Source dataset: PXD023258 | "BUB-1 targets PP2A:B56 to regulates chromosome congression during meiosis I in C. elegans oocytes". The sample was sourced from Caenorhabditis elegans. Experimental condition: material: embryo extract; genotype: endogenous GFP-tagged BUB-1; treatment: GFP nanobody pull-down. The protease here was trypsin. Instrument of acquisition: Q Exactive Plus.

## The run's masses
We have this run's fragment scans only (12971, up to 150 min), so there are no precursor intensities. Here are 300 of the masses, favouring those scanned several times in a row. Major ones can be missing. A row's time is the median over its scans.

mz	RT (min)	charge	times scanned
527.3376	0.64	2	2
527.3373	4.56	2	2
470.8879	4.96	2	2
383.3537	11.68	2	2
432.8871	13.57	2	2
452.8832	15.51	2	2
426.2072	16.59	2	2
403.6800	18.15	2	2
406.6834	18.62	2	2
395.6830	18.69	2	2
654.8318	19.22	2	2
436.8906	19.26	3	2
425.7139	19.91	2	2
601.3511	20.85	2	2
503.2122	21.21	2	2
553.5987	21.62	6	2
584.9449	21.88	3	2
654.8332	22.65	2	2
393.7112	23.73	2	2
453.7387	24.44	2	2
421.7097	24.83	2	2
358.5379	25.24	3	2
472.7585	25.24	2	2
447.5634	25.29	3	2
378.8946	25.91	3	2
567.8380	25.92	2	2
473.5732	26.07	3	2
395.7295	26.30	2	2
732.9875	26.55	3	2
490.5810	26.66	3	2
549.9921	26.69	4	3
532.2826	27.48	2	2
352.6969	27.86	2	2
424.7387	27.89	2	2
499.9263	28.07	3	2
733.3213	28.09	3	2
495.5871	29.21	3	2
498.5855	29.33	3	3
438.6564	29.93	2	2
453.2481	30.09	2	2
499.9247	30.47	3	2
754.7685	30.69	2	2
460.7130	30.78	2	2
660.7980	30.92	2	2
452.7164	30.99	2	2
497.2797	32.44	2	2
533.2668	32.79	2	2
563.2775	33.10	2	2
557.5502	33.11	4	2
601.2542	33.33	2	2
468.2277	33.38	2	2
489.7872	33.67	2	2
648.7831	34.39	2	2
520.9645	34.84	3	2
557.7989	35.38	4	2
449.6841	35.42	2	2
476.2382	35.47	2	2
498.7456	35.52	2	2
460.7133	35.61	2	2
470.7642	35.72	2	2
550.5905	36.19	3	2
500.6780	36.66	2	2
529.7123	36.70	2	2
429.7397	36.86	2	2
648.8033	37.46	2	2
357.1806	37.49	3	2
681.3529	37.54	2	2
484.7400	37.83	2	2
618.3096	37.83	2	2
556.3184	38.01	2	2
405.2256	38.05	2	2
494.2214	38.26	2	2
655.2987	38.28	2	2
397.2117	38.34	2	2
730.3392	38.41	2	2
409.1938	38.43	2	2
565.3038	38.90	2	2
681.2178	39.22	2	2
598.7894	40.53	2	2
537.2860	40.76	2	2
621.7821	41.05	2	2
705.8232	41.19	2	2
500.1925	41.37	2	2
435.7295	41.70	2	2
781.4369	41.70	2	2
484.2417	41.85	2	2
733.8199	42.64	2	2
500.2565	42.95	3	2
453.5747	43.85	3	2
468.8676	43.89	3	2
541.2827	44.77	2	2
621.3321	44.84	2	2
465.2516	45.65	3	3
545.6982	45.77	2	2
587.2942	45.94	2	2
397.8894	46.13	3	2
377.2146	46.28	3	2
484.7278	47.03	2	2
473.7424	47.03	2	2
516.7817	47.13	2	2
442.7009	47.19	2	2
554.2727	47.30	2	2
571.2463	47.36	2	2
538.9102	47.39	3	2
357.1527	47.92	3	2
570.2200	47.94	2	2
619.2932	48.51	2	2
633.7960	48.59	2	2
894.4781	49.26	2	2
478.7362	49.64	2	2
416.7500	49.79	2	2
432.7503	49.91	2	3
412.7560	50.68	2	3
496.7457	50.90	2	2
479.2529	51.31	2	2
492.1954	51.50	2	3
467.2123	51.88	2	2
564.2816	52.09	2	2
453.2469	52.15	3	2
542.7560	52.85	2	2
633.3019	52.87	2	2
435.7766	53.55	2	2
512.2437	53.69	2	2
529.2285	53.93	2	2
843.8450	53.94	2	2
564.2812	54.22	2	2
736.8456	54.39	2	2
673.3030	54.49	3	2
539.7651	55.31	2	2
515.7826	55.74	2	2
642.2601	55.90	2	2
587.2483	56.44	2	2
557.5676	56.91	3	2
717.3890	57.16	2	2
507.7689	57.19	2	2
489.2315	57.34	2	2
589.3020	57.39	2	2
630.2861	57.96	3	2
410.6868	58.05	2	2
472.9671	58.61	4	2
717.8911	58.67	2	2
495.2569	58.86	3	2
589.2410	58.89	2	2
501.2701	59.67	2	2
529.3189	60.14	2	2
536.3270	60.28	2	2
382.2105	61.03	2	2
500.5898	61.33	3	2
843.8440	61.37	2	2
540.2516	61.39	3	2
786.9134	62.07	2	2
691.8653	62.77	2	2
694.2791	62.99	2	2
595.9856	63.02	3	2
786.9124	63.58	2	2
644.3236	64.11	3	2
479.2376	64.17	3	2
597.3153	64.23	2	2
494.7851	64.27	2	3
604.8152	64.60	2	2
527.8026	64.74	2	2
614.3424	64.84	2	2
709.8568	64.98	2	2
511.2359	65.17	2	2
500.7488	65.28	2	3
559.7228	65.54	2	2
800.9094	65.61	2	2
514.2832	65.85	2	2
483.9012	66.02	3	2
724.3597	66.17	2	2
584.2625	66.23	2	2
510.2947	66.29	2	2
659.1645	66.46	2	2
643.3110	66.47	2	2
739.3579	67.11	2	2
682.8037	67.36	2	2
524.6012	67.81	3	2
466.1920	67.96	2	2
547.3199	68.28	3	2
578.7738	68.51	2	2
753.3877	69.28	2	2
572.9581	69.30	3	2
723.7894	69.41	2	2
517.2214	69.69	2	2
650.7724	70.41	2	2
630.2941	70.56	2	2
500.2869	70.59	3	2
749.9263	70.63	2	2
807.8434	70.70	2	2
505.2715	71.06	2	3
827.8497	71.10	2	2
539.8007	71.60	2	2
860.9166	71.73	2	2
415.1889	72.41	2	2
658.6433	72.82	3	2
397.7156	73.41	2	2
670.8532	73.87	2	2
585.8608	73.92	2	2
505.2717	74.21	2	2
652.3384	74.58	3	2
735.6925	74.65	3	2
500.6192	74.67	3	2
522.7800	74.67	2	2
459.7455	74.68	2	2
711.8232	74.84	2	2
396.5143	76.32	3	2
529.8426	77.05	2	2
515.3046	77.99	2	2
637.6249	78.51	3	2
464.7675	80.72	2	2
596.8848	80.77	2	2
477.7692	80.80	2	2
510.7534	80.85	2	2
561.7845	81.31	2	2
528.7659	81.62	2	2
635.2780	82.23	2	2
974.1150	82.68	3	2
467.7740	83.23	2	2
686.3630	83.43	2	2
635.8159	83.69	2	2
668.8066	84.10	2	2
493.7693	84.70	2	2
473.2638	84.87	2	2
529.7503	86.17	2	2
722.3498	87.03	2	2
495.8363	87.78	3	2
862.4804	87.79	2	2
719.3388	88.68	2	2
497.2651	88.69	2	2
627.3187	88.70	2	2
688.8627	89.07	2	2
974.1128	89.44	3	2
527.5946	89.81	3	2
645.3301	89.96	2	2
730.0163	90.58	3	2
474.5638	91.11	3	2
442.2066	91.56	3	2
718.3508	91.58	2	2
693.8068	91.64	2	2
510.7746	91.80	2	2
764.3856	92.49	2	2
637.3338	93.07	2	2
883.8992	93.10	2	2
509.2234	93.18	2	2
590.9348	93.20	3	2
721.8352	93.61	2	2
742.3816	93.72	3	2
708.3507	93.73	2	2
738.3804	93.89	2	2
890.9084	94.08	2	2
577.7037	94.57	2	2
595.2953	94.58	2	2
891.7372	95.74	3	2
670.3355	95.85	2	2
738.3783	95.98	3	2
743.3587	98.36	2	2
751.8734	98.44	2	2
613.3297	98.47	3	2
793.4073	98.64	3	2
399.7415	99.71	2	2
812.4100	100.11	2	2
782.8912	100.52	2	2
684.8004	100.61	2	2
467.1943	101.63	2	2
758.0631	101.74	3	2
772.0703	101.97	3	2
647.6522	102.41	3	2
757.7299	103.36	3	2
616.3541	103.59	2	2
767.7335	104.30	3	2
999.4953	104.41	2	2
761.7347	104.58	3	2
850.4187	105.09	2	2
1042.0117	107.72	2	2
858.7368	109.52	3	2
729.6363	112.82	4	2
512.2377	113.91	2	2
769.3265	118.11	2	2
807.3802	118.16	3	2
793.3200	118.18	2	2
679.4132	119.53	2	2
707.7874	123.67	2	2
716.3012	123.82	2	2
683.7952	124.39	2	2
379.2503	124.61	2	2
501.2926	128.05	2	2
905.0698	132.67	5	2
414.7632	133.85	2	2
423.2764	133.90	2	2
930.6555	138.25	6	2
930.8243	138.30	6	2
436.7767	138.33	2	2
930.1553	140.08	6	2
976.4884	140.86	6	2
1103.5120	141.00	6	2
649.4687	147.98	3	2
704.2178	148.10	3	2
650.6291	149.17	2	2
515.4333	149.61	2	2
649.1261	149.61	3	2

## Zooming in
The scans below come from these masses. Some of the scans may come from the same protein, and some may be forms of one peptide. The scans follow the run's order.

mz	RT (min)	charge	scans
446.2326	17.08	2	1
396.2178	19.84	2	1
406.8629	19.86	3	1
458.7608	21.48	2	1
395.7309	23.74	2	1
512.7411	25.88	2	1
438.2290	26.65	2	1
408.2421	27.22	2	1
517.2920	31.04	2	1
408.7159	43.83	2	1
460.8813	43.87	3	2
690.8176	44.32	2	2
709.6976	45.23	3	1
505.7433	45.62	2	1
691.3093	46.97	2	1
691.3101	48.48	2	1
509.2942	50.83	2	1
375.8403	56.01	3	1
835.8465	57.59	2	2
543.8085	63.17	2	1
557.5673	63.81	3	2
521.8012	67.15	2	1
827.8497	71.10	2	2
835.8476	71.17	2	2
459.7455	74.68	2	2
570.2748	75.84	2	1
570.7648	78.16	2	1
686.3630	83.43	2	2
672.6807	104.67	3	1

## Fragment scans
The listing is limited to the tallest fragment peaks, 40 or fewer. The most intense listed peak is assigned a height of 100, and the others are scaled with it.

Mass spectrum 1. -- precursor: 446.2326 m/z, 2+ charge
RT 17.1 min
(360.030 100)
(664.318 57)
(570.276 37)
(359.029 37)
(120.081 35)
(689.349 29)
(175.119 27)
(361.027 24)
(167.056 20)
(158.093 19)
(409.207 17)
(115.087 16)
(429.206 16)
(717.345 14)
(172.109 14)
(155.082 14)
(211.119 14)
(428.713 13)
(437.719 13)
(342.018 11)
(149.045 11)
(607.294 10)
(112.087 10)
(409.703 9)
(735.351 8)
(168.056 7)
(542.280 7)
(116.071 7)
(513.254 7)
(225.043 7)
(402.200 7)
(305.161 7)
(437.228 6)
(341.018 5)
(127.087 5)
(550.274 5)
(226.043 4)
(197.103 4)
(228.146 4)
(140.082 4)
Assignments: 175.119 is y1+; 550.274 is y6+; 607.294 is y7+; 664.318 is y8+; 228.146 is b2+; 513.254 is b7+; 570.276 is b8+; 717.345 is b9+; 158.093 is y1-NH3+; 305.161 is y2-NH3+; 409.207 is y9-NH3++; 211.119 is b2-NH3+; 542.280 is a8+; 689.349 is a9+; 437.228 is precursor-H2O++; 437.719 is precursor-NH3++; 112.087 is R-NH3 immonium; 120.081 is F immonium
Match: GR(+14.02)GGGGGGFR (very likely, 90%)
Protein: Keratin, type II cytoskeletal 2 epidermal (KRT2, P35908, Homo sapiens) (or a close relative), a common contaminant

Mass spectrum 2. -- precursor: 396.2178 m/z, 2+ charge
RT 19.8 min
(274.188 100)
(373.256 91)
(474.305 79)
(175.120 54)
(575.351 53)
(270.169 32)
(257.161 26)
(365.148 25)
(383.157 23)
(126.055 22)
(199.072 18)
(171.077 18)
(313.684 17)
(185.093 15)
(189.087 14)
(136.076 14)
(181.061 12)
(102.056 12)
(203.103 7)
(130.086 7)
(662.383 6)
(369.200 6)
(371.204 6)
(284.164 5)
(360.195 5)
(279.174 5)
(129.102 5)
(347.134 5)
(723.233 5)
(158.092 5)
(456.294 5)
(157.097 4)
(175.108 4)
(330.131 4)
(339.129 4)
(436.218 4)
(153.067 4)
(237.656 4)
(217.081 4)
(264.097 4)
Assignments: 175.120 is y1+; 274.188 is y2+; 373.256 is y3+; 474.305 is y4+; 237.656 is y4++; 575.351 is y5+; 662.383 is y6+; 217.081 is b2+; 158.092 is y1-NH3+; 257.161 is y2-NH3+; 456.294 is y4-H2O+; 279.174 is y5-H2O++; 199.072 is b2-H2O+; 102.056 is a1+; 189.087 is a2+; 175.108 is int. TT-CO; 185.093 is int. TT-H2O; 203.103 is int. TT
Match: ESTTVVR (near certain, 99%)
Protein: Vitellogenin-1 (vit-1, P55155) (or a close relative)

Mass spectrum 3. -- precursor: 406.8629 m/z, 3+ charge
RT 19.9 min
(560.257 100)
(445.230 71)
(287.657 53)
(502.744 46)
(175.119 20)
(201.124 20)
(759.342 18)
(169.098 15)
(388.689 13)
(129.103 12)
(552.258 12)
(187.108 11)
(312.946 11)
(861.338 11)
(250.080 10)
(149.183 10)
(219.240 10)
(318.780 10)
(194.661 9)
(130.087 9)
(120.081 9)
Assignments: 175.119 is y1+; 287.657 is y4++; 388.689 is y6++; 445.230 is y7++; 502.744 is y8++; 560.257 is y9++; 759.342 is y6-NH3+; 187.108 is a2+; 201.124 is int. IS
Match: VDDISDNERR (near certain, 99%)
Protein: Structural maintenance of chromosomes protein 3 (smc-3, B2FDA8)

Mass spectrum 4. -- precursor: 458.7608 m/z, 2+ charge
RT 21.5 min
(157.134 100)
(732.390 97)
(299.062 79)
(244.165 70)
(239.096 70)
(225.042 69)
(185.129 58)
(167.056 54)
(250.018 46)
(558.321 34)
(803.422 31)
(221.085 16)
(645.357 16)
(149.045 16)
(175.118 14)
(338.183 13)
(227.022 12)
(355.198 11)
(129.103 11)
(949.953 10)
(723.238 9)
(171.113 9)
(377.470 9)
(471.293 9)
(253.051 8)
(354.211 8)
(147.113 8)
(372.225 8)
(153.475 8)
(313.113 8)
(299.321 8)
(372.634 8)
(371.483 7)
Assignments: 147.113 is y1+; 244.165 is y2+; 372.225 is y3+; 471.293 is y4+; 558.321 is y5+; 645.357 is y6+; 732.390 is y7+; 803.422 is y8+; 185.129 is b2+; 129.103 is y1-H2O+; 354.211 is y3-H2O+; 355.198 is y3-NH3+; 157.134 is a2+
Match: LASSSVQPK (near certain, 99%)
Protein: MIF4G domain-containing protein (ifg-1, A0A486WX07)

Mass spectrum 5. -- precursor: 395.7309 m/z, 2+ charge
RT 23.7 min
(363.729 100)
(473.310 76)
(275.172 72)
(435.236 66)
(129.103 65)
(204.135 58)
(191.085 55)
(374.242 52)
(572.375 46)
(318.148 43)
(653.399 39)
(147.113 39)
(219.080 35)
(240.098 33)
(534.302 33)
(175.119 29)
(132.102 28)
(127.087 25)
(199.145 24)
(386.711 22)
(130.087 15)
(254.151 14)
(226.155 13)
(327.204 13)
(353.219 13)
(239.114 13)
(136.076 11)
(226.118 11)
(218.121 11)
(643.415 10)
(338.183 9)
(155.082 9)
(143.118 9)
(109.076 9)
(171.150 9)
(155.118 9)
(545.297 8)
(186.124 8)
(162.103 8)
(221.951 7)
Assignments: 147.113 is y1+; 204.135 is y2+; 275.172 is y3+; 374.242 is y4+; 473.310 is y5+; 572.375 is y6+; 643.415 is y7+; 219.080 is b2+; 318.148 is b3+; 129.103 is y1-H2O+; 130.087 is y1-NH3+; 186.124 is y2-H2O+; 155.082 is b2-CH4SO+; 254.151 is b3-CH4SO+; 353.219 is b4-CH4SO+; 191.085 is a2+; 363.729 is precursor-CH4SO++; 171.150 is int. VV-CO; 199.145 is int. VV; 327.204 is int. VVAG
Match: M(+15.99)AVVVAGK (near certain, 99%)
Protein: Mitotic checkpoint serine/threonine-protein kinase bub-1 (bub-1, Q21776)

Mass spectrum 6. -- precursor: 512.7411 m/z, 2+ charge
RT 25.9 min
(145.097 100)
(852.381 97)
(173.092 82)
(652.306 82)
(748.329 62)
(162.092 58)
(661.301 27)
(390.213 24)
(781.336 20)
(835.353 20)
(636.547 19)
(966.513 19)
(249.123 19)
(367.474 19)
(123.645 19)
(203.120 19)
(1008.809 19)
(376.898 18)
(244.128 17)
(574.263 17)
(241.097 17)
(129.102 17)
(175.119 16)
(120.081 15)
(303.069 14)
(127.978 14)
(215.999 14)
Assignments: 175.119 is y1+; 390.213 is y3+; 652.306 is y5+; 781.336 is y6+; 852.381 is y7+; 173.092 is b2+; 244.128 is b3+; 835.353 is y7-NH3+; 145.097 is a2+; 120.081 is F immonium
Match: TAAEFDQSR (near certain, 98%)
Protein: Rho-associated protein kinase let-502 (let-502, P92199)

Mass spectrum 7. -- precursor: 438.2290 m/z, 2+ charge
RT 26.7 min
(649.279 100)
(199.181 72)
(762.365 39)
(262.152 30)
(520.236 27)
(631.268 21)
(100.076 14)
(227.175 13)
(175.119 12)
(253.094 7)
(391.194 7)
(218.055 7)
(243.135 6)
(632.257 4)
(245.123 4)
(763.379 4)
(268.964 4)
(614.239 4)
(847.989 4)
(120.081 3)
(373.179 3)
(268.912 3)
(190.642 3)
Assignments: 175.119 is y1+; 262.152 is y2+; 391.194 is y3+; 520.236 is y4+; 649.279 is y5+; 762.365 is y6+; 227.175 is b2+; 245.123 is y2-NH3+; 373.179 is y3-H2O+; 631.268 is y5-H2O+; 632.257 is y5-NH3+; 199.181 is a2+; 243.135 is int. LE
Match: LLEEESR (near certain, 99%)
Protein: Structural maintenance of chromosomes protein 3 (smc-3, B2FDA8)

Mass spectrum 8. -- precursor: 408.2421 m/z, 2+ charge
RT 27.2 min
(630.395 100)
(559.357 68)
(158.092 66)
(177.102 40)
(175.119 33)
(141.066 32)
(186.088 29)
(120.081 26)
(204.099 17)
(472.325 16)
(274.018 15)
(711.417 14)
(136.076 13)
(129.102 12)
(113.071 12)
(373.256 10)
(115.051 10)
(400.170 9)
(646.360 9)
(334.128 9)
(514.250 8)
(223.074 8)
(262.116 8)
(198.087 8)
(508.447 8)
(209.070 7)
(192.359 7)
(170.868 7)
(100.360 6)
Assignments: 175.119 is y1+; 373.256 is y3+; 472.325 is y4+; 559.357 is y5+; 630.395 is y6+; 186.088 is b2+; 158.092 is a2+
Match: NAASVVVR (very likely, 95%)
Protein: RNA-directed RNA polymerase (CELE_F41H10.3, V6CLL5)

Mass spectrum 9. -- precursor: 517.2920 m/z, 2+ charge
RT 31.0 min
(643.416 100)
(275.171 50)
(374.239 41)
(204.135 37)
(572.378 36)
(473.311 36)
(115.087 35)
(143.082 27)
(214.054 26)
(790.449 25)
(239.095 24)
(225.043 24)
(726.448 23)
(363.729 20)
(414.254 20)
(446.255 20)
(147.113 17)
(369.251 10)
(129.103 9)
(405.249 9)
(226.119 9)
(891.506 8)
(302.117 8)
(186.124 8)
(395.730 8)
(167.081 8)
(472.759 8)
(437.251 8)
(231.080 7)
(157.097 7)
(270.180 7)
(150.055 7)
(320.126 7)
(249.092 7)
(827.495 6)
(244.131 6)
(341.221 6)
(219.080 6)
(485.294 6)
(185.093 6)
Compared with scan 5, this peptide measures about 243.12 Da heavier. Recurring here: that scan's y1+, y2+, y3+, y4+, y5+, y6+ and y7+.
Assignments: 147.113 is y1+; 204.135 is y2+; 275.171 is y3+; 374.239 is y4+; 473.311 is y5+; 572.378 is y6+; 643.416 is y7+; 790.449 is y8+; 395.730 is y8++; 891.506 is y9+; 446.255 is y9++; 143.082 is b2+; 244.131 is b3+; 129.103 is y1-H2O+; 186.124 is y2-H2O+; 726.448 is y8-CH4SO+; 363.729 is y8-CH4SO++; 414.254 is y9-CH4SO++; 437.251 is y9-H2O++; 472.759 is y10-H2O++; 226.119 is b3-H2O+; 115.087 is a2+; 485.294 is precursor-CH4SO++; 219.080 is int. M(+15.99)A; 231.080 is int. TM(+15.99)-H2O; 249.092 is int. TM(+15.99); 270.180 is int. AVV; 302.117 is int. ATM(+15.99)-H2O; 320.126 is int. ATM(+15.99); 369.251 is int. AVVV
Match: AATM(+15.99)AVVVAGK (near certain, 99%)
Protein: Mitotic checkpoint serine/threonine-protein kinase bub-1 (bub-1, Q21776)

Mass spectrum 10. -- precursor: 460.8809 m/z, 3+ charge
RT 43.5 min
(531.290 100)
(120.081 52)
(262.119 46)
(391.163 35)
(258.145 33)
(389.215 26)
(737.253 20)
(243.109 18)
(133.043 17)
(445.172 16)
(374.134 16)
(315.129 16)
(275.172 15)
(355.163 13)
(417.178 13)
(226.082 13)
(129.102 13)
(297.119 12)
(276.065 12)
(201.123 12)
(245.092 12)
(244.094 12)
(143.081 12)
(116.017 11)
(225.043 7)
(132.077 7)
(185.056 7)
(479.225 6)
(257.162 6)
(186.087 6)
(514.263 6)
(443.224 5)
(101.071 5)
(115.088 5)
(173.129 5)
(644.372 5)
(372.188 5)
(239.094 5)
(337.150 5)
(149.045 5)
Assignments: 275.172 is y2+; 389.215 is y3+; 531.290 is y5+; 644.372 is y6+; 262.119 is b2+; 391.163 is b3+; 737.253 is b6+; 129.102 is y1-H2O+; 257.162 is y2-H2O+; 258.145 is y2-NH3+; 372.188 is y3-NH3+; 443.224 is y4-NH3+; 514.263 is y5-NH3+; 245.092 is b2-NH3+; 374.134 is b3-NH3+; 445.172 is b4-NH3+; 115.088 is int. AA-CO; 143.081 is int. AA; 186.087 is int. AN; 226.082 is int. NE-H2O; 243.109 is int. NQ; 244.094 is int. NE; 276.065 is int. C(+57.02)D; 297.119 is int. NEA-H2O; 315.129 is int. NEA; 101.071 is Q immonium; 120.081 is F immonium; 133.043 is C(cam) immonium
Match: FNEAC(+57.02)DLAANQK (near certain, 99%)
Protein: Mitotic checkpoint serine/threonine-protein kinase bub-1 (bub-1, Q21776)

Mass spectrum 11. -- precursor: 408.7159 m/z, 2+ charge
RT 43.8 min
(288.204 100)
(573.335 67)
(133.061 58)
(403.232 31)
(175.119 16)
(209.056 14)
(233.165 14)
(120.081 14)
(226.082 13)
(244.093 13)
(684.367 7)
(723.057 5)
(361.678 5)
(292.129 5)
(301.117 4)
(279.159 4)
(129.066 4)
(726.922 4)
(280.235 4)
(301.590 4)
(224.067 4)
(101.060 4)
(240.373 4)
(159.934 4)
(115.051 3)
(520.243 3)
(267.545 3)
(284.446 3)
Assignments: 175.119 is y1+; 288.204 is y2+; 403.232 is y3+; 573.335 is y5+; 244.093 is b2+; 301.117 is b3+; 684.367 is y6-NH3+; 226.082 is b2-H2O+
Match: DQGLDLR (very likely, 95%)
Protein: Spectrin beta chain (sma-1, G5EFW3)

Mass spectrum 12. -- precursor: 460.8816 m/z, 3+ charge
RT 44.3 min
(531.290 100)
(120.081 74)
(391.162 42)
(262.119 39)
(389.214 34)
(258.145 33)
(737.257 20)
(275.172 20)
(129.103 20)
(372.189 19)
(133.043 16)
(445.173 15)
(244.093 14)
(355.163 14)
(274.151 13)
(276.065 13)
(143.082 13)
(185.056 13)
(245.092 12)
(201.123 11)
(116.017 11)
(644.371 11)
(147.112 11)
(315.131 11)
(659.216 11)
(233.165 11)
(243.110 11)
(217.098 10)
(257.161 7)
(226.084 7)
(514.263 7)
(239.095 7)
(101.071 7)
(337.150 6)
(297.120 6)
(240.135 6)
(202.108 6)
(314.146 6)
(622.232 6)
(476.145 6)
The same precursor as scan 10. Shared peaks include that scan's b2+, b3+, b6+, y2+, y3+, y5+ and y6+.
Assignments: 147.112 is y1+; 275.172 is y2+; 389.214 is y3+; 531.290 is y5+; 644.371 is y6+; 262.119 is b2+; 391.162 is b3+; 622.232 is b5+; 737.257 is b6+; 129.103 is y1-H2O+; 257.161 is y2-H2O+; 258.145 is y2-NH3+; 372.189 is y3-NH3+; 514.263 is y5-NH3+; 245.092 is b2-NH3+; 445.173 is b4-NH3+; 143.082 is int. AA; 226.084 is int. NE-H2O; 243.110 is int. NQ; 244.093 is int. NE; 276.065 is int. C(+57.02)D; 297.120 is int. NEA-H2O; 314.146 is int. ANQ; 315.131 is int. NEA; 476.145 is int. EAC(+57.02)D; 101.071 is Q immonium; 120.081 is F immonium; 133.043 is C(cam) immonium
Match: FNEAC(+57.02)DLAANQK (near certain, 99%)
Protein: Mitotic checkpoint serine/threonine-protein kinase bub-1 (bub-1, Q21776)

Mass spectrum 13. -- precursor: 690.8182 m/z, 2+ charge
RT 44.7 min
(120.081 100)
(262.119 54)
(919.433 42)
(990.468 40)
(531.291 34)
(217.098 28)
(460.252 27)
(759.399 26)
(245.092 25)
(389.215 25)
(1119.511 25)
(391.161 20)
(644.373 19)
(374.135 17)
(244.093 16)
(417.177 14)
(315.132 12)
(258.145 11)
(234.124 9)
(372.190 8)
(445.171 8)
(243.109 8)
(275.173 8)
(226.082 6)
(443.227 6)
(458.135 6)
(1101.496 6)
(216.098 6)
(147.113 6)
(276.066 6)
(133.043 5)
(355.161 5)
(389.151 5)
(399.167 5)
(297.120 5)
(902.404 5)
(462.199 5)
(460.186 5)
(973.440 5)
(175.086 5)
The same neutral mass as scan 10, at another charge. Recurring here: that scan's b2+, b3+, y2+, y3+, y5+ and y6+.
Assignments: 147.113 is y1+; 275.173 is y2+; 389.215 is y3+; 460.252 is y4+; 531.291 is y5+; 644.373 is y6+; 759.399 is y7+; 919.433 is y8+; 990.468 is y9+; 1119.511 is y10+; 262.119 is b2+; 391.161 is b3+; 462.199 is b4+; 258.145 is y2-NH3+; 372.190 is y3-NH3+; 443.227 is y4-NH3+; 902.404 is y8-NH3+; 973.440 is y9-NH3+; 1101.496 is y10-H2O+; 245.092 is b2-NH3+; 374.135 is b3-NH3+; 445.171 is b4-NH3+; 234.124 is a2+; 216.098 is int. NE-CO; 226.082 is int. NE-H2O; 243.109 is int. NQ; 244.093 is int. NE; 276.066 is int. C(+57.02)D; 297.120 is int. NEA-H2O; 315.132 is int. NEA; 389.151 is int. C(+57.02)DL; 460.186 is int. AC(+57.02)DL; 120.081 is F immonium; 133.043 is C(cam) immonium
Match: FNEAC(+57.02)DLAANQK (near certain, 99%)
Protein: Mitotic checkpoint serine/threonine-protein kinase bub-1 (bub-1, Q21776)

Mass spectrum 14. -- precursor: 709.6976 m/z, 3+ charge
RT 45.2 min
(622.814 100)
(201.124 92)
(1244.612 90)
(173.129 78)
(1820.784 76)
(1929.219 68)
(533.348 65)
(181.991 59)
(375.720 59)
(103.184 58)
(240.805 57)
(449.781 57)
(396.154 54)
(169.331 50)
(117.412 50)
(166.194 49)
Assignments: no assignments
Match: not identified

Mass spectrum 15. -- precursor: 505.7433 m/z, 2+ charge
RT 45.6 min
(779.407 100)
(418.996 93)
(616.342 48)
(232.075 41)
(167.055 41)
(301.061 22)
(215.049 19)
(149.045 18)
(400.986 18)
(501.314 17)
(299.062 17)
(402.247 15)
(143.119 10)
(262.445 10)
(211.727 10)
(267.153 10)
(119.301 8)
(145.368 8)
Assignments: 402.247 is y3+; 501.314 is y4+; 616.342 is y5+; 779.407 is y6+; 232.075 is b2+
Match: AC(+57.02)YDVINR (near certain, 99%)
Protein: Mitotic checkpoint serine/threonine-protein kinase bub-1 (bub-1, Q21776)

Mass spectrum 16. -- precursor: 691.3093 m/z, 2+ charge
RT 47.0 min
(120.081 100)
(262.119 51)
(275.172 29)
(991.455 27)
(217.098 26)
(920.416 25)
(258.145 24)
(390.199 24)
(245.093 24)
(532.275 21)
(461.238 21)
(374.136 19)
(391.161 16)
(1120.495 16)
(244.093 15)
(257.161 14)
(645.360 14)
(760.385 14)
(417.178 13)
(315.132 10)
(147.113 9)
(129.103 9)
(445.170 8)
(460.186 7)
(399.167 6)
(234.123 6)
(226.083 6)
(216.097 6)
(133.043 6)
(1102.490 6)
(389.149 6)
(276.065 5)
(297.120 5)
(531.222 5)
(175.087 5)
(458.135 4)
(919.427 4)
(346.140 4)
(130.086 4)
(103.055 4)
Relative to scan 12, the neutral mass is about 0.98 Da heavier. The peaks in common include scan 12's b2+, b3+, y1+ and y2+. Moved by the same mass: scan 12's y3+ to 390.199, y5+ to 532.275, y6+ to 645.360.
Assignments: 147.113 is y1+; 275.172 is y2+; 390.199 is y3+; 461.238 is y4+; 532.275 is y5+; 645.360 is y6+; 760.385 is y7+; 920.416 is y8+; 991.455 is y9+; 1120.495 is y10+; 262.119 is b2+; 391.161 is b3+; 129.103 is y1-H2O+; 130.086 is y1-NH3+; 257.161 is y2-H2O+; 258.145 is y2-NH3+; 1102.490 is y10-H2O+; 245.093 is b2-NH3+; 374.136 is b3-NH3+; 445.170 is b4-NH3+; 234.123 is a2+; 216.097 is int. NE-CO; 226.083 is int. NE-H2O; 244.093 is int. NE; 276.065 is int. C(+57.02)D; 297.120 is int. NEA-H2O; 315.132 is int. NEA; 389.149 is int. C(+57.02)DL; 460.186 is int. AC(+57.02)DL; 120.081 is F immonium; 133.043 is C(cam) immonium
Match: FNEAC(+57.02)DLAAN(+0.98)QK (near certain, 99%)
Protein: Mitotic checkpoint serine/threonine-protein kinase bub-1 (bub-1, Q21776)

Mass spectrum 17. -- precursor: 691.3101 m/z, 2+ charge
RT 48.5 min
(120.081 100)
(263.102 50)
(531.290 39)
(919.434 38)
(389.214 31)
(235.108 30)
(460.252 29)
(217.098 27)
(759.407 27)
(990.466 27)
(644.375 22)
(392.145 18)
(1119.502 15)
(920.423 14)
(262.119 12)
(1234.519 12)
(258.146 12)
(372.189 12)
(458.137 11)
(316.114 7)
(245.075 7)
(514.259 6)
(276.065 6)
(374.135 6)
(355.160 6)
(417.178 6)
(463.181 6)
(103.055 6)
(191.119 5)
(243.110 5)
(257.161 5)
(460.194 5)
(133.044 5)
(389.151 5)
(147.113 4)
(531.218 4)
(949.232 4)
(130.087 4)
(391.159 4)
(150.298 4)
Compared with scan 12, the neutral mass is about 0.98 Da heavier. Shared peaks include scan 12's y1+, y3+, y5+ and y6+. Moved by the same mass: scan 12's b2+ to 263.102, b3+ to 392.145.
Assignments: 147.113 is y1+; 389.214 is y3+; 460.252 is y4+; 531.290 is y5+; 644.375 is y6+; 759.407 is y7+; 919.434 is y8+; 990.466 is y9+; 1119.502 is y10+; 1234.519 is y11+; 263.102 is b2+; 392.145 is b3+; 463.181 is b4+; 130.087 is y1-NH3+; 257.161 is y2-H2O+; 258.146 is y2-NH3+; 372.189 is y3-NH3+; 514.259 is y5-NH3+; 374.135 is b3-H2O+; 235.108 is a2+; 243.110 is int. NQ; 245.075 is int. N(+0.98)E; 276.065 is int. C(+57.02)D; 316.114 is int. N(+0.98)EA; 389.151 is int. C(+57.02)DL; 120.081 is F immonium; 133.044 is C(cam) immonium
Match: FN(+0.98)EAC(+57.02)DLAANQK (near certain, 99%)
Protein: Mitotic checkpoint serine/threonine-protein kinase bub-1 (bub-1, Q21776)

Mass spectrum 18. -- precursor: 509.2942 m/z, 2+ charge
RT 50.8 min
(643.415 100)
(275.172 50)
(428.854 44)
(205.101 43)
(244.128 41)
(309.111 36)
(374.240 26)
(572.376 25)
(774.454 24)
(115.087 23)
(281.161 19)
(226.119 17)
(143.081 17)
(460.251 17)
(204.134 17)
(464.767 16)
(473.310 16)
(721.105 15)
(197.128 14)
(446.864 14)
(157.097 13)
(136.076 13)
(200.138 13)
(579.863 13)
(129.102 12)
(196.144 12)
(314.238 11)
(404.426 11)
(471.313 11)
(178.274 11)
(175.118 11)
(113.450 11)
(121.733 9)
Relative to scan 9, this peptide measures about 16.00 Da lighter. Shared peaks include that scan's b2+, b3+, y2+, y3+, y4+, y5+, y6+ and y7+. Shifted by that mass: scan 9's y8+ to 774.454.
Assignments: 204.134 is y2+; 275.172 is y3+; 374.240 is y4+; 473.310 is y5+; 572.376 is y6+; 643.415 is y7+; 774.454 is y8+; 143.081 is b2+; 244.128 is b3+; 129.102 is y1-H2O+; 464.767 is y10-H2O++; 226.119 is b3-H2O+; 115.087 is a2+
Match: AATMAVVVAGK (near certain, 99%)
Protein: Mitotic checkpoint serine/threonine-protein kinase bub-1 (bub-1, Q21776)

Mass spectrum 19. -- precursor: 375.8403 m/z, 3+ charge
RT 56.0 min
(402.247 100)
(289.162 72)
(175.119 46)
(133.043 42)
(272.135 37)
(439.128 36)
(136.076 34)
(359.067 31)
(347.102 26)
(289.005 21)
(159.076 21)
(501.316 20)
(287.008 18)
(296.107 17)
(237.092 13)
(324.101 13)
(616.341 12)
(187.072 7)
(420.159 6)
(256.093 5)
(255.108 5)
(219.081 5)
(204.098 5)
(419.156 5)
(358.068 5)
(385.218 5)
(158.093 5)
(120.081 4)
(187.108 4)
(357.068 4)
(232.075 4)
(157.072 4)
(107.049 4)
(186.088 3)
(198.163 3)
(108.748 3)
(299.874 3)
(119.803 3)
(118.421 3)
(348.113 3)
Compared with scan 15, this peptide measures about 115.03 Da heavier. Recurring here: scan 15's y3+, y4+ and y5+. Moved by the same mass: scan 15's b2+ to 347.102 (b3+ here).
Assignments: 175.119 is y1+; 289.162 is y2+; 402.247 is y3+; 501.316 is y4+; 616.341 is y5+; 187.072 is b2+; 347.102 is b3+; 158.093 is y1-NH3+; 272.135 is y2-NH3+; 385.218 is y3-NH3+; 159.076 is a2+; 232.075 is int. AC(+57.02); 296.107 is int. C(+57.02)Y-CO; 324.101 is int. C(+57.02)Y; 439.128 is int. C(+57.02)YD; 133.043 is C(cam) immonium; 136.076 is Y immonium
Match: DAC(+57.02)YDVINR (near certain, 99%)
Protein: Mitotic checkpoint serine/threonine-protein kinase bub-1 (bub-1, Q21776)

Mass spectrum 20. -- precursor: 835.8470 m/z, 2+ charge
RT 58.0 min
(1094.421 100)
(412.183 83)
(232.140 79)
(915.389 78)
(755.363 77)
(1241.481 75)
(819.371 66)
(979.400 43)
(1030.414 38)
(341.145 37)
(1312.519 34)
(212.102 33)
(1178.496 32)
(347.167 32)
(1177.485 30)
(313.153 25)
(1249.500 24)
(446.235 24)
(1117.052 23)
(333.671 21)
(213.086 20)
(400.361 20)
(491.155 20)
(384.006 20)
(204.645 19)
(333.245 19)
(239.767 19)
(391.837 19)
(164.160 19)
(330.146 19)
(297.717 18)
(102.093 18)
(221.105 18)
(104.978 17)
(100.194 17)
Assignments: 232.140 is y2+; 347.167 is y3+; 446.235 is y4+; 819.371 is y7+; 979.400 is y8+; 1094.421 is y9+; 1241.481 is y10+; 1312.519 is y11+; 330.146 is y3-NH3+; 755.363 is y7-CH4SO+; 1177.485 is y10-CH4SO+; 212.102 is b3-H2O+; 341.145 is b4-H2O+; 412.183 is b5-H2O+; 1178.496 is y10-CH4SO+ isotope
Match: AGTEAFDC(+57.02)PEM(+15.99)VDGR (very likely, 95%)
Protein: Mitotic checkpoint serine/threonine-protein kinase bub-1 (bub-1, Q21776)

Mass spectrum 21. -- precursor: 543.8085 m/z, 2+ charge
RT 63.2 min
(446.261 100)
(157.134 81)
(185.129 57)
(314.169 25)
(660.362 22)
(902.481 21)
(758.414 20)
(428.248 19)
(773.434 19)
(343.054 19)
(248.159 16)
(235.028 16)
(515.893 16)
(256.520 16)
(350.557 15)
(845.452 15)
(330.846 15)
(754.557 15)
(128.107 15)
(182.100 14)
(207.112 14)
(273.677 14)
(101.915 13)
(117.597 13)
Assignments: 248.159 is y2+; 446.261 is y4+; 660.362 is y6+; 773.434 is y7+; 902.481 is y8+; 185.129 is b2+; 314.169 is b3+; 428.248 is y4-H2O+; 157.134 is a2+
Match: ALEIVDPTTK (near certain, 99%)
Protein: MIF4G domain-containing protein (ifg-1, A0A486WX07)

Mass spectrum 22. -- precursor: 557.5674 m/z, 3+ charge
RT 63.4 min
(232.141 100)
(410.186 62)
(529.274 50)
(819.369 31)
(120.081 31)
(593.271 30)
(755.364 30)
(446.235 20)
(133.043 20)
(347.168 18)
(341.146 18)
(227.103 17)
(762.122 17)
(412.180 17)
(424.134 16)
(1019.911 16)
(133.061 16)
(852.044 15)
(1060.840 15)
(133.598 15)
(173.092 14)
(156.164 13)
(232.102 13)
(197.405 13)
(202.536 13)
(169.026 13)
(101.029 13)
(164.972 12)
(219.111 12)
Same neutral mass as scan 20, in a different charge state, but 5 min later. The peaks in common include that scan's y2+, y3+, y4+ and y7+.
Assignments: 232.141 is y2+; 347.168 is y3+; 446.235 is y4+; 593.271 is y5+; 819.369 is y7+; 410.186 is y7++; 529.274 is y5-CH4SO+; 755.364 is y7-CH4SO+; 341.146 is b4-H2O+; 412.180 is b5-H2O+; 219.111 is int. AF; 227.103 is int. PE; 120.081 is F immonium; 133.043 is C(cam) immonium
Match: AGTEAFDC(+57.02)PEM(+15.99)VDGR (very likely, 90%)
Protein: Mitotic checkpoint serine/threonine-protein kinase bub-1 (bub-1, Q21776)

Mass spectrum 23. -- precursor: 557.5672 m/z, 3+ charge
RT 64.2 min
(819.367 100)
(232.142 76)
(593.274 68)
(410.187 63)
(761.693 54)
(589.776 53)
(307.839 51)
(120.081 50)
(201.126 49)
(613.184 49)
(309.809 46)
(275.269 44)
The same precursor as scan 22. Shared peaks include scan 22's y2+, y5+, y7+ and y7++.
Assignments: 232.142 is y2+; 593.274 is y5+; 819.367 is y7+; 410.187 is y7++; 120.081 is F immonium
Match: AGTEAFDC(+57.02)PEM(+15.99)VDGR (toss-up, 60%) or none of these (toss-up, 40%)
Protein: Mitotic checkpoint serine/threonine-protein kinase bub-1 (bub-1, Q21776), if the peptide is right

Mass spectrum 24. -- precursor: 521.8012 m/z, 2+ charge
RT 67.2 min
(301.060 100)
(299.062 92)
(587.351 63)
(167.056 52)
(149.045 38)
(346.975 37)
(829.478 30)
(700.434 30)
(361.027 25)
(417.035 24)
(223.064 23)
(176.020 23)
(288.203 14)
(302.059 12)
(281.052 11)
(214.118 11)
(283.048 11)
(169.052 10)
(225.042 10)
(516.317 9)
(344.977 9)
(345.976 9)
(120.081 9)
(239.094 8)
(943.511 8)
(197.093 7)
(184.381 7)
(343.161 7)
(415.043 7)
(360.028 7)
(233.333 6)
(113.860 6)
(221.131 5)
Assignments: 288.203 is y2+; 516.317 is y4+; 587.351 is y5+; 700.434 is y6+; 829.478 is y7+; 943.511 is y8+; 214.118 is b2+; 343.161 is b3+; 197.093 is b2-NH3+
Match: VNELAVELR (near certain, 99%)
Protein: Rho-associated protein kinase let-502 (let-502, P92199)

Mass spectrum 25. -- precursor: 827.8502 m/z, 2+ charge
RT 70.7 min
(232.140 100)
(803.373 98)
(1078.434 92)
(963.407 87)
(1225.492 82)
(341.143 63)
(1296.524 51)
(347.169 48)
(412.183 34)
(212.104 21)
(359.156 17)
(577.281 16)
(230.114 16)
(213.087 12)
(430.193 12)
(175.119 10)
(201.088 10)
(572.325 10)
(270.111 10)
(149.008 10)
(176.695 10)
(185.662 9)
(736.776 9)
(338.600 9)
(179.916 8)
Relative to scan 20, the neutral mass is about 15.99 Da lighter. Recurring here: that scan's y2+ and y3+. Moved by the same mass: that scan's y7+ to 803.373, y8+ to 963.407, y10+ to 1225.492, y11+ to 1296.524.
Assignments: 175.119 is y1+; 232.140 is y2+; 347.169 is y3+; 577.281 is y5+; 803.373 is y7+; 963.407 is y8+; 1225.492 is y10+; 1296.524 is y11+; 230.114 is b3+; 359.156 is b4+; 430.193 is b5+; 1078.434 is b10+; 212.104 is b3-H2O+; 341.143 is b4-H2O+; 412.183 is b5-H2O+; 201.088 is int. EA
Match: AGTEAFDC(+57.02)PEMVDGR (near certain, 99%)
Protein: Mitotic checkpoint serine/threonine-protein kinase bub-1 (bub-1, Q21776)

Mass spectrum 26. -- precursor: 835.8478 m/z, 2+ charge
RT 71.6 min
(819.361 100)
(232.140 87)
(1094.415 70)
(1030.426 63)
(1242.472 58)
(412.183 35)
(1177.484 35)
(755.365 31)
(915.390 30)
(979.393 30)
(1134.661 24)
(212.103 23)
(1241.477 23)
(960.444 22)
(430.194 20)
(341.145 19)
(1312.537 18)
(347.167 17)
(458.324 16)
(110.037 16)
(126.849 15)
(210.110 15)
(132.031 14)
Same neutral mass as scan 22, at another charge, but 8 min later. The peaks in common include that scan's y2+, y3+ and y7+.
Assignments: 232.140 is y2+; 347.167 is y3+; 819.361 is y7+; 979.393 is y8+; 1094.415 is y9+; 1241.477 is y10+; 1312.537 is y11+; 430.194 is b5+; 755.365 is y7-CH4SO+; 1030.426 is y9-CH4SO+; 1177.484 is y10-CH4SO+; 212.103 is b3-H2O+; 341.145 is b4-H2O+; 412.183 is b5-H2O+
Match: AGTEAFDC(+57.02)PEM(+15.99)VDGR (very likely, 95%)
Protein: Mitotic checkpoint serine/threonine-protein kinase bub-1 (bub-1, Q21776)

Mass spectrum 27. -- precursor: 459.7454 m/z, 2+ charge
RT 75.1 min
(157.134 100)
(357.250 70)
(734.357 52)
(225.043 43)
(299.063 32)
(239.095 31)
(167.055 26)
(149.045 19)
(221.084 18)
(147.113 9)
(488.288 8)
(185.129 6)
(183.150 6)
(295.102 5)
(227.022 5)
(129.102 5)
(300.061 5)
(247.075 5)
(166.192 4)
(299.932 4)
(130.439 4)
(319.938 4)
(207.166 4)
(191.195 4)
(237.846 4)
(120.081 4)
Assignments: 147.113 is y1+; 357.250 is y3+; 488.288 is y4+; 734.357 is y6+; 185.129 is b2+; 129.102 is y1-H2O+; 157.134 is a2+; 247.075 is int. DM
Match: AIDMMPLK (very likely, 90%)
Protein: Mitotic checkpoint serine/threonine-protein kinase bub-1 (bub-1, Q21776)

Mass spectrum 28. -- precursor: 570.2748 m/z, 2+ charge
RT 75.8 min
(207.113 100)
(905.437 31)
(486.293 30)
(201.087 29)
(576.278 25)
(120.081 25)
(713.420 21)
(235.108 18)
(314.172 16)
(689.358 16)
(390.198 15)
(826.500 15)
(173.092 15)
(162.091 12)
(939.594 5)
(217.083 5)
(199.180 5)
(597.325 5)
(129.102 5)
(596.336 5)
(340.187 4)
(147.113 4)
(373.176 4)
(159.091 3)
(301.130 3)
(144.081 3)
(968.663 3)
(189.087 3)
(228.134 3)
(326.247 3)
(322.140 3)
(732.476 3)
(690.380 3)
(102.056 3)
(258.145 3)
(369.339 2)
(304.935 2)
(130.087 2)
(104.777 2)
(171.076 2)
Assignments: 147.113 is y1+; 390.198 is y3+; 576.278 is y4+; 689.358 is y5+; 905.437 is y7+; 235.108 is b2+; 322.140 is b3+; 129.102 is y1-H2O+; 130.087 is y1-NH3+; 258.145 is y2-H2O+; 373.176 is y3-NH3+; 207.113 is a2+; 189.087 is int. SE-CO; 217.083 is int. SE; 301.130 is int. WN; 102.056 is E immonium; 120.081 is F immonium; 159.091 is W immonium
Match: SFSEIWNEK (near certain, 99%)
Protein: Mitotic checkpoint serine/threonine-protein kinase bub-1 (bub-1, Q21776)

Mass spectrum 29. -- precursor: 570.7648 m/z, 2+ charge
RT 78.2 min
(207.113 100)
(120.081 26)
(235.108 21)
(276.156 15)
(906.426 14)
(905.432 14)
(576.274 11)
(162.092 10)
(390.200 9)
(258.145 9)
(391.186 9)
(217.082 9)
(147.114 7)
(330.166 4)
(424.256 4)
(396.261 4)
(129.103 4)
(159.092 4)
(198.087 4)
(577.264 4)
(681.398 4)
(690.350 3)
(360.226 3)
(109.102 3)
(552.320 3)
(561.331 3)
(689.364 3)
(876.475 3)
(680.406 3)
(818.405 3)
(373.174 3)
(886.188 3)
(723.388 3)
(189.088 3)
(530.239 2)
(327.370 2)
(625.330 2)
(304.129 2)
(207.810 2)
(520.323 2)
Against scan 28, this peptide measures about 0.98 Da heavier. The peaks in common include that scan's b2+ and y1+. Moved by the same mass: scan 28's y3+ to 391.186, y4+ to 577.264, y5+ to 690.350, y7+ to 906.426.
Assignments: 147.114 is y1+; 276.156 is y2+; 391.186 is y3+; 577.264 is y4+; 690.350 is y5+; 906.426 is y7+; 235.108 is b2+; 129.103 is y1-H2O+; 258.145 is y2-H2O+; 373.174 is y3-H2O+; 304.129 is b3-H2O+; 207.113 is a2+; 189.088 is int. SE-CO; 217.082 is int. SE; 330.166 is int. SEI; 120.081 is F immonium; 159.092 is W immonium
Match: SFSEIWN(+0.98)EK (very likely, 90%)
Protein: Mitotic checkpoint serine/threonine-protein kinase bub-1 (bub-1, Q21776)

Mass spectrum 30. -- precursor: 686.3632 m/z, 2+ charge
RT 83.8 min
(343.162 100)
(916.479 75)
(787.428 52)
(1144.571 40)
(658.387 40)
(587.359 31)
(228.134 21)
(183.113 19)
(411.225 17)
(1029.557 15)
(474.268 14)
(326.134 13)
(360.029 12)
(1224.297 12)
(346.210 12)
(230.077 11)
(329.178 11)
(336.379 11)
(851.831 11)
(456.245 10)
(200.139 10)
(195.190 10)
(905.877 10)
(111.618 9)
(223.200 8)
Assignments: 346.210 is y3+; 474.268 is y4+; 587.359 is y5+; 658.387 is y6+; 787.428 is y7+; 916.479 is y8+; 1029.557 is y9+; 1144.571 is y10+; 228.134 is b2+; 343.162 is b3+; 456.245 is b4+; 329.178 is y3-NH3+; 326.134 is b3-NH3+; 200.139 is a2+; 230.077 is int. ND
Match: LNDLEEALQQAK (near certain, 99%)
Protein: Keratin, type II cytoskeletal 2 epidermal (KRT2, P35908, Homo sapiens) (or a close relative), a common contaminant

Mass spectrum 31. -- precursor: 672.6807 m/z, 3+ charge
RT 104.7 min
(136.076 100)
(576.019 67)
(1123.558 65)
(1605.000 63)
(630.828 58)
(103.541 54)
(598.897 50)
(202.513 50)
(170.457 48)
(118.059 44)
Assignments: 1123.558 is y10+; 136.076 is Y immonium
Match: YAQLTGASVGDYSLNVDIK selected as M+2 (toss-up, 60%) or none of these (toss-up, 40%)
Protein: Mitotic checkpoint serine/threonine-protein kinase bub-1 (bub-1, Q21776), if the peptide is right

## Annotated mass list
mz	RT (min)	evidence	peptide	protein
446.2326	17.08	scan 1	GR(+14.02)GGGGGGFR	KRT2 of Homo sapiens (or a close relative), a contaminant
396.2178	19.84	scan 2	ESTTVVR	vit-1 (or a close relative)
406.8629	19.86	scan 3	VDDISDNERR	smc-3
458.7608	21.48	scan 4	LASSSVQPK	ifg-1
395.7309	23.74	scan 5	M(+15.99)AVVVAGK	bub-1
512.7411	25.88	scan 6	TAAEFDQSR	let-502
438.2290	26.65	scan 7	LLEEESR	smc-3
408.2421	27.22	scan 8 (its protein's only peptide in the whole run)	NAASVVVR	RNA-directed RNA polymerase (V6CLL5) (rests on one peptide)
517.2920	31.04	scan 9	AATM(+15.99)AVVVAGK	bub-1
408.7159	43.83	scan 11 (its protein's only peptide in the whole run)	DQGLDLR	sma-1 (rests on one peptide)
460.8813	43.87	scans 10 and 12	FNEAC(+57.02)DLAANQK	bub-1
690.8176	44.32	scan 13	FNEAC(+57.02)DLAANQK	bub-1
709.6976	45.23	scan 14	not assigned	-
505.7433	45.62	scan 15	AC(+57.02)YDVINR	bub-1
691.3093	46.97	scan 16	FNEAC(+57.02)DLAAN(+0.98)QK	bub-1
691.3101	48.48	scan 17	FN(+0.98)EAC(+57.02)DLAANQK	bub-1
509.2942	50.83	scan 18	AATMAVVVAGK	bub-1
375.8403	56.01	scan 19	DAC(+57.02)YDVINR	bub-1
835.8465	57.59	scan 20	AGTEAFDC(+57.02)PEM(+15.99)VDGR	bub-1
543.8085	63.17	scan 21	ALEIVDPTTK	ifg-1
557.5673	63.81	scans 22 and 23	AGTEAFDC(+57.02)PEM(+15.99)VDGR	bub-1
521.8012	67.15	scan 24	VNELAVELR	let-502
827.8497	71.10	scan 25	AGTEAFDC(+57.02)PEMVDGR	bub-1
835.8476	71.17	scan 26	AGTEAFDC(+57.02)PEM(+15.99)VDGR	bub-1
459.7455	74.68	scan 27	AIDMMPLK	bub-1
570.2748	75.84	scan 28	SFSEIWNEK	bub-1
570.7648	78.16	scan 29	SFSEIWN(+0.98)EK	bub-1
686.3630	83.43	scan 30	LNDLEEALQQAK	KRT2 of Homo sapiens (or a close relative), a contaminant
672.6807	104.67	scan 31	YAQLTGASVGDYSLNVDIK selected as M+2 (uncertain)	bub-1, if the peptide is right

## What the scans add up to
- Scans 1 and 30: 2 peptides of Keratin, type II cytoskeletal 2 epidermal (KRT2, P35908, Homo sapiens), a common contaminant. These scans cover residues 11-20 and 442-453 of its 639 residues.
- Scans 3 and 7: 2 peptides of Structural maintenance of chromosomes protein 3 (smc-3, B2FDA8). These scans cover residues 355-361 and 851-860 of its 1261 residues.
- Scans 4 and 21: 2 peptides of MIF4G domain-containing protein (ifg-1, A0A486WX07). These scans cover residues 145-154 and 838-846 of its 1160 residues.
- Scans 5, 9, 10, 12, 13, 15, 16, 17, 18, 19, 20, 22, 25, 26, 27, 28 and 29: 8 peptides of Mitotic checkpoint serine/threonine-protein kinase bub-1 (bub-1, Q21776). These scans cover residues 851-858, 866-880, 892-902, 928-936, 955-963 and 976-987 of its 987 residues. Scans 23 and 31 may belong here too.
- Scans 6 and 24: 2 peptides of Rho-associated protein kinase let-502 (let-502, P92199). These scans cover residues 507-515 and 642-650 of its 1173 residues.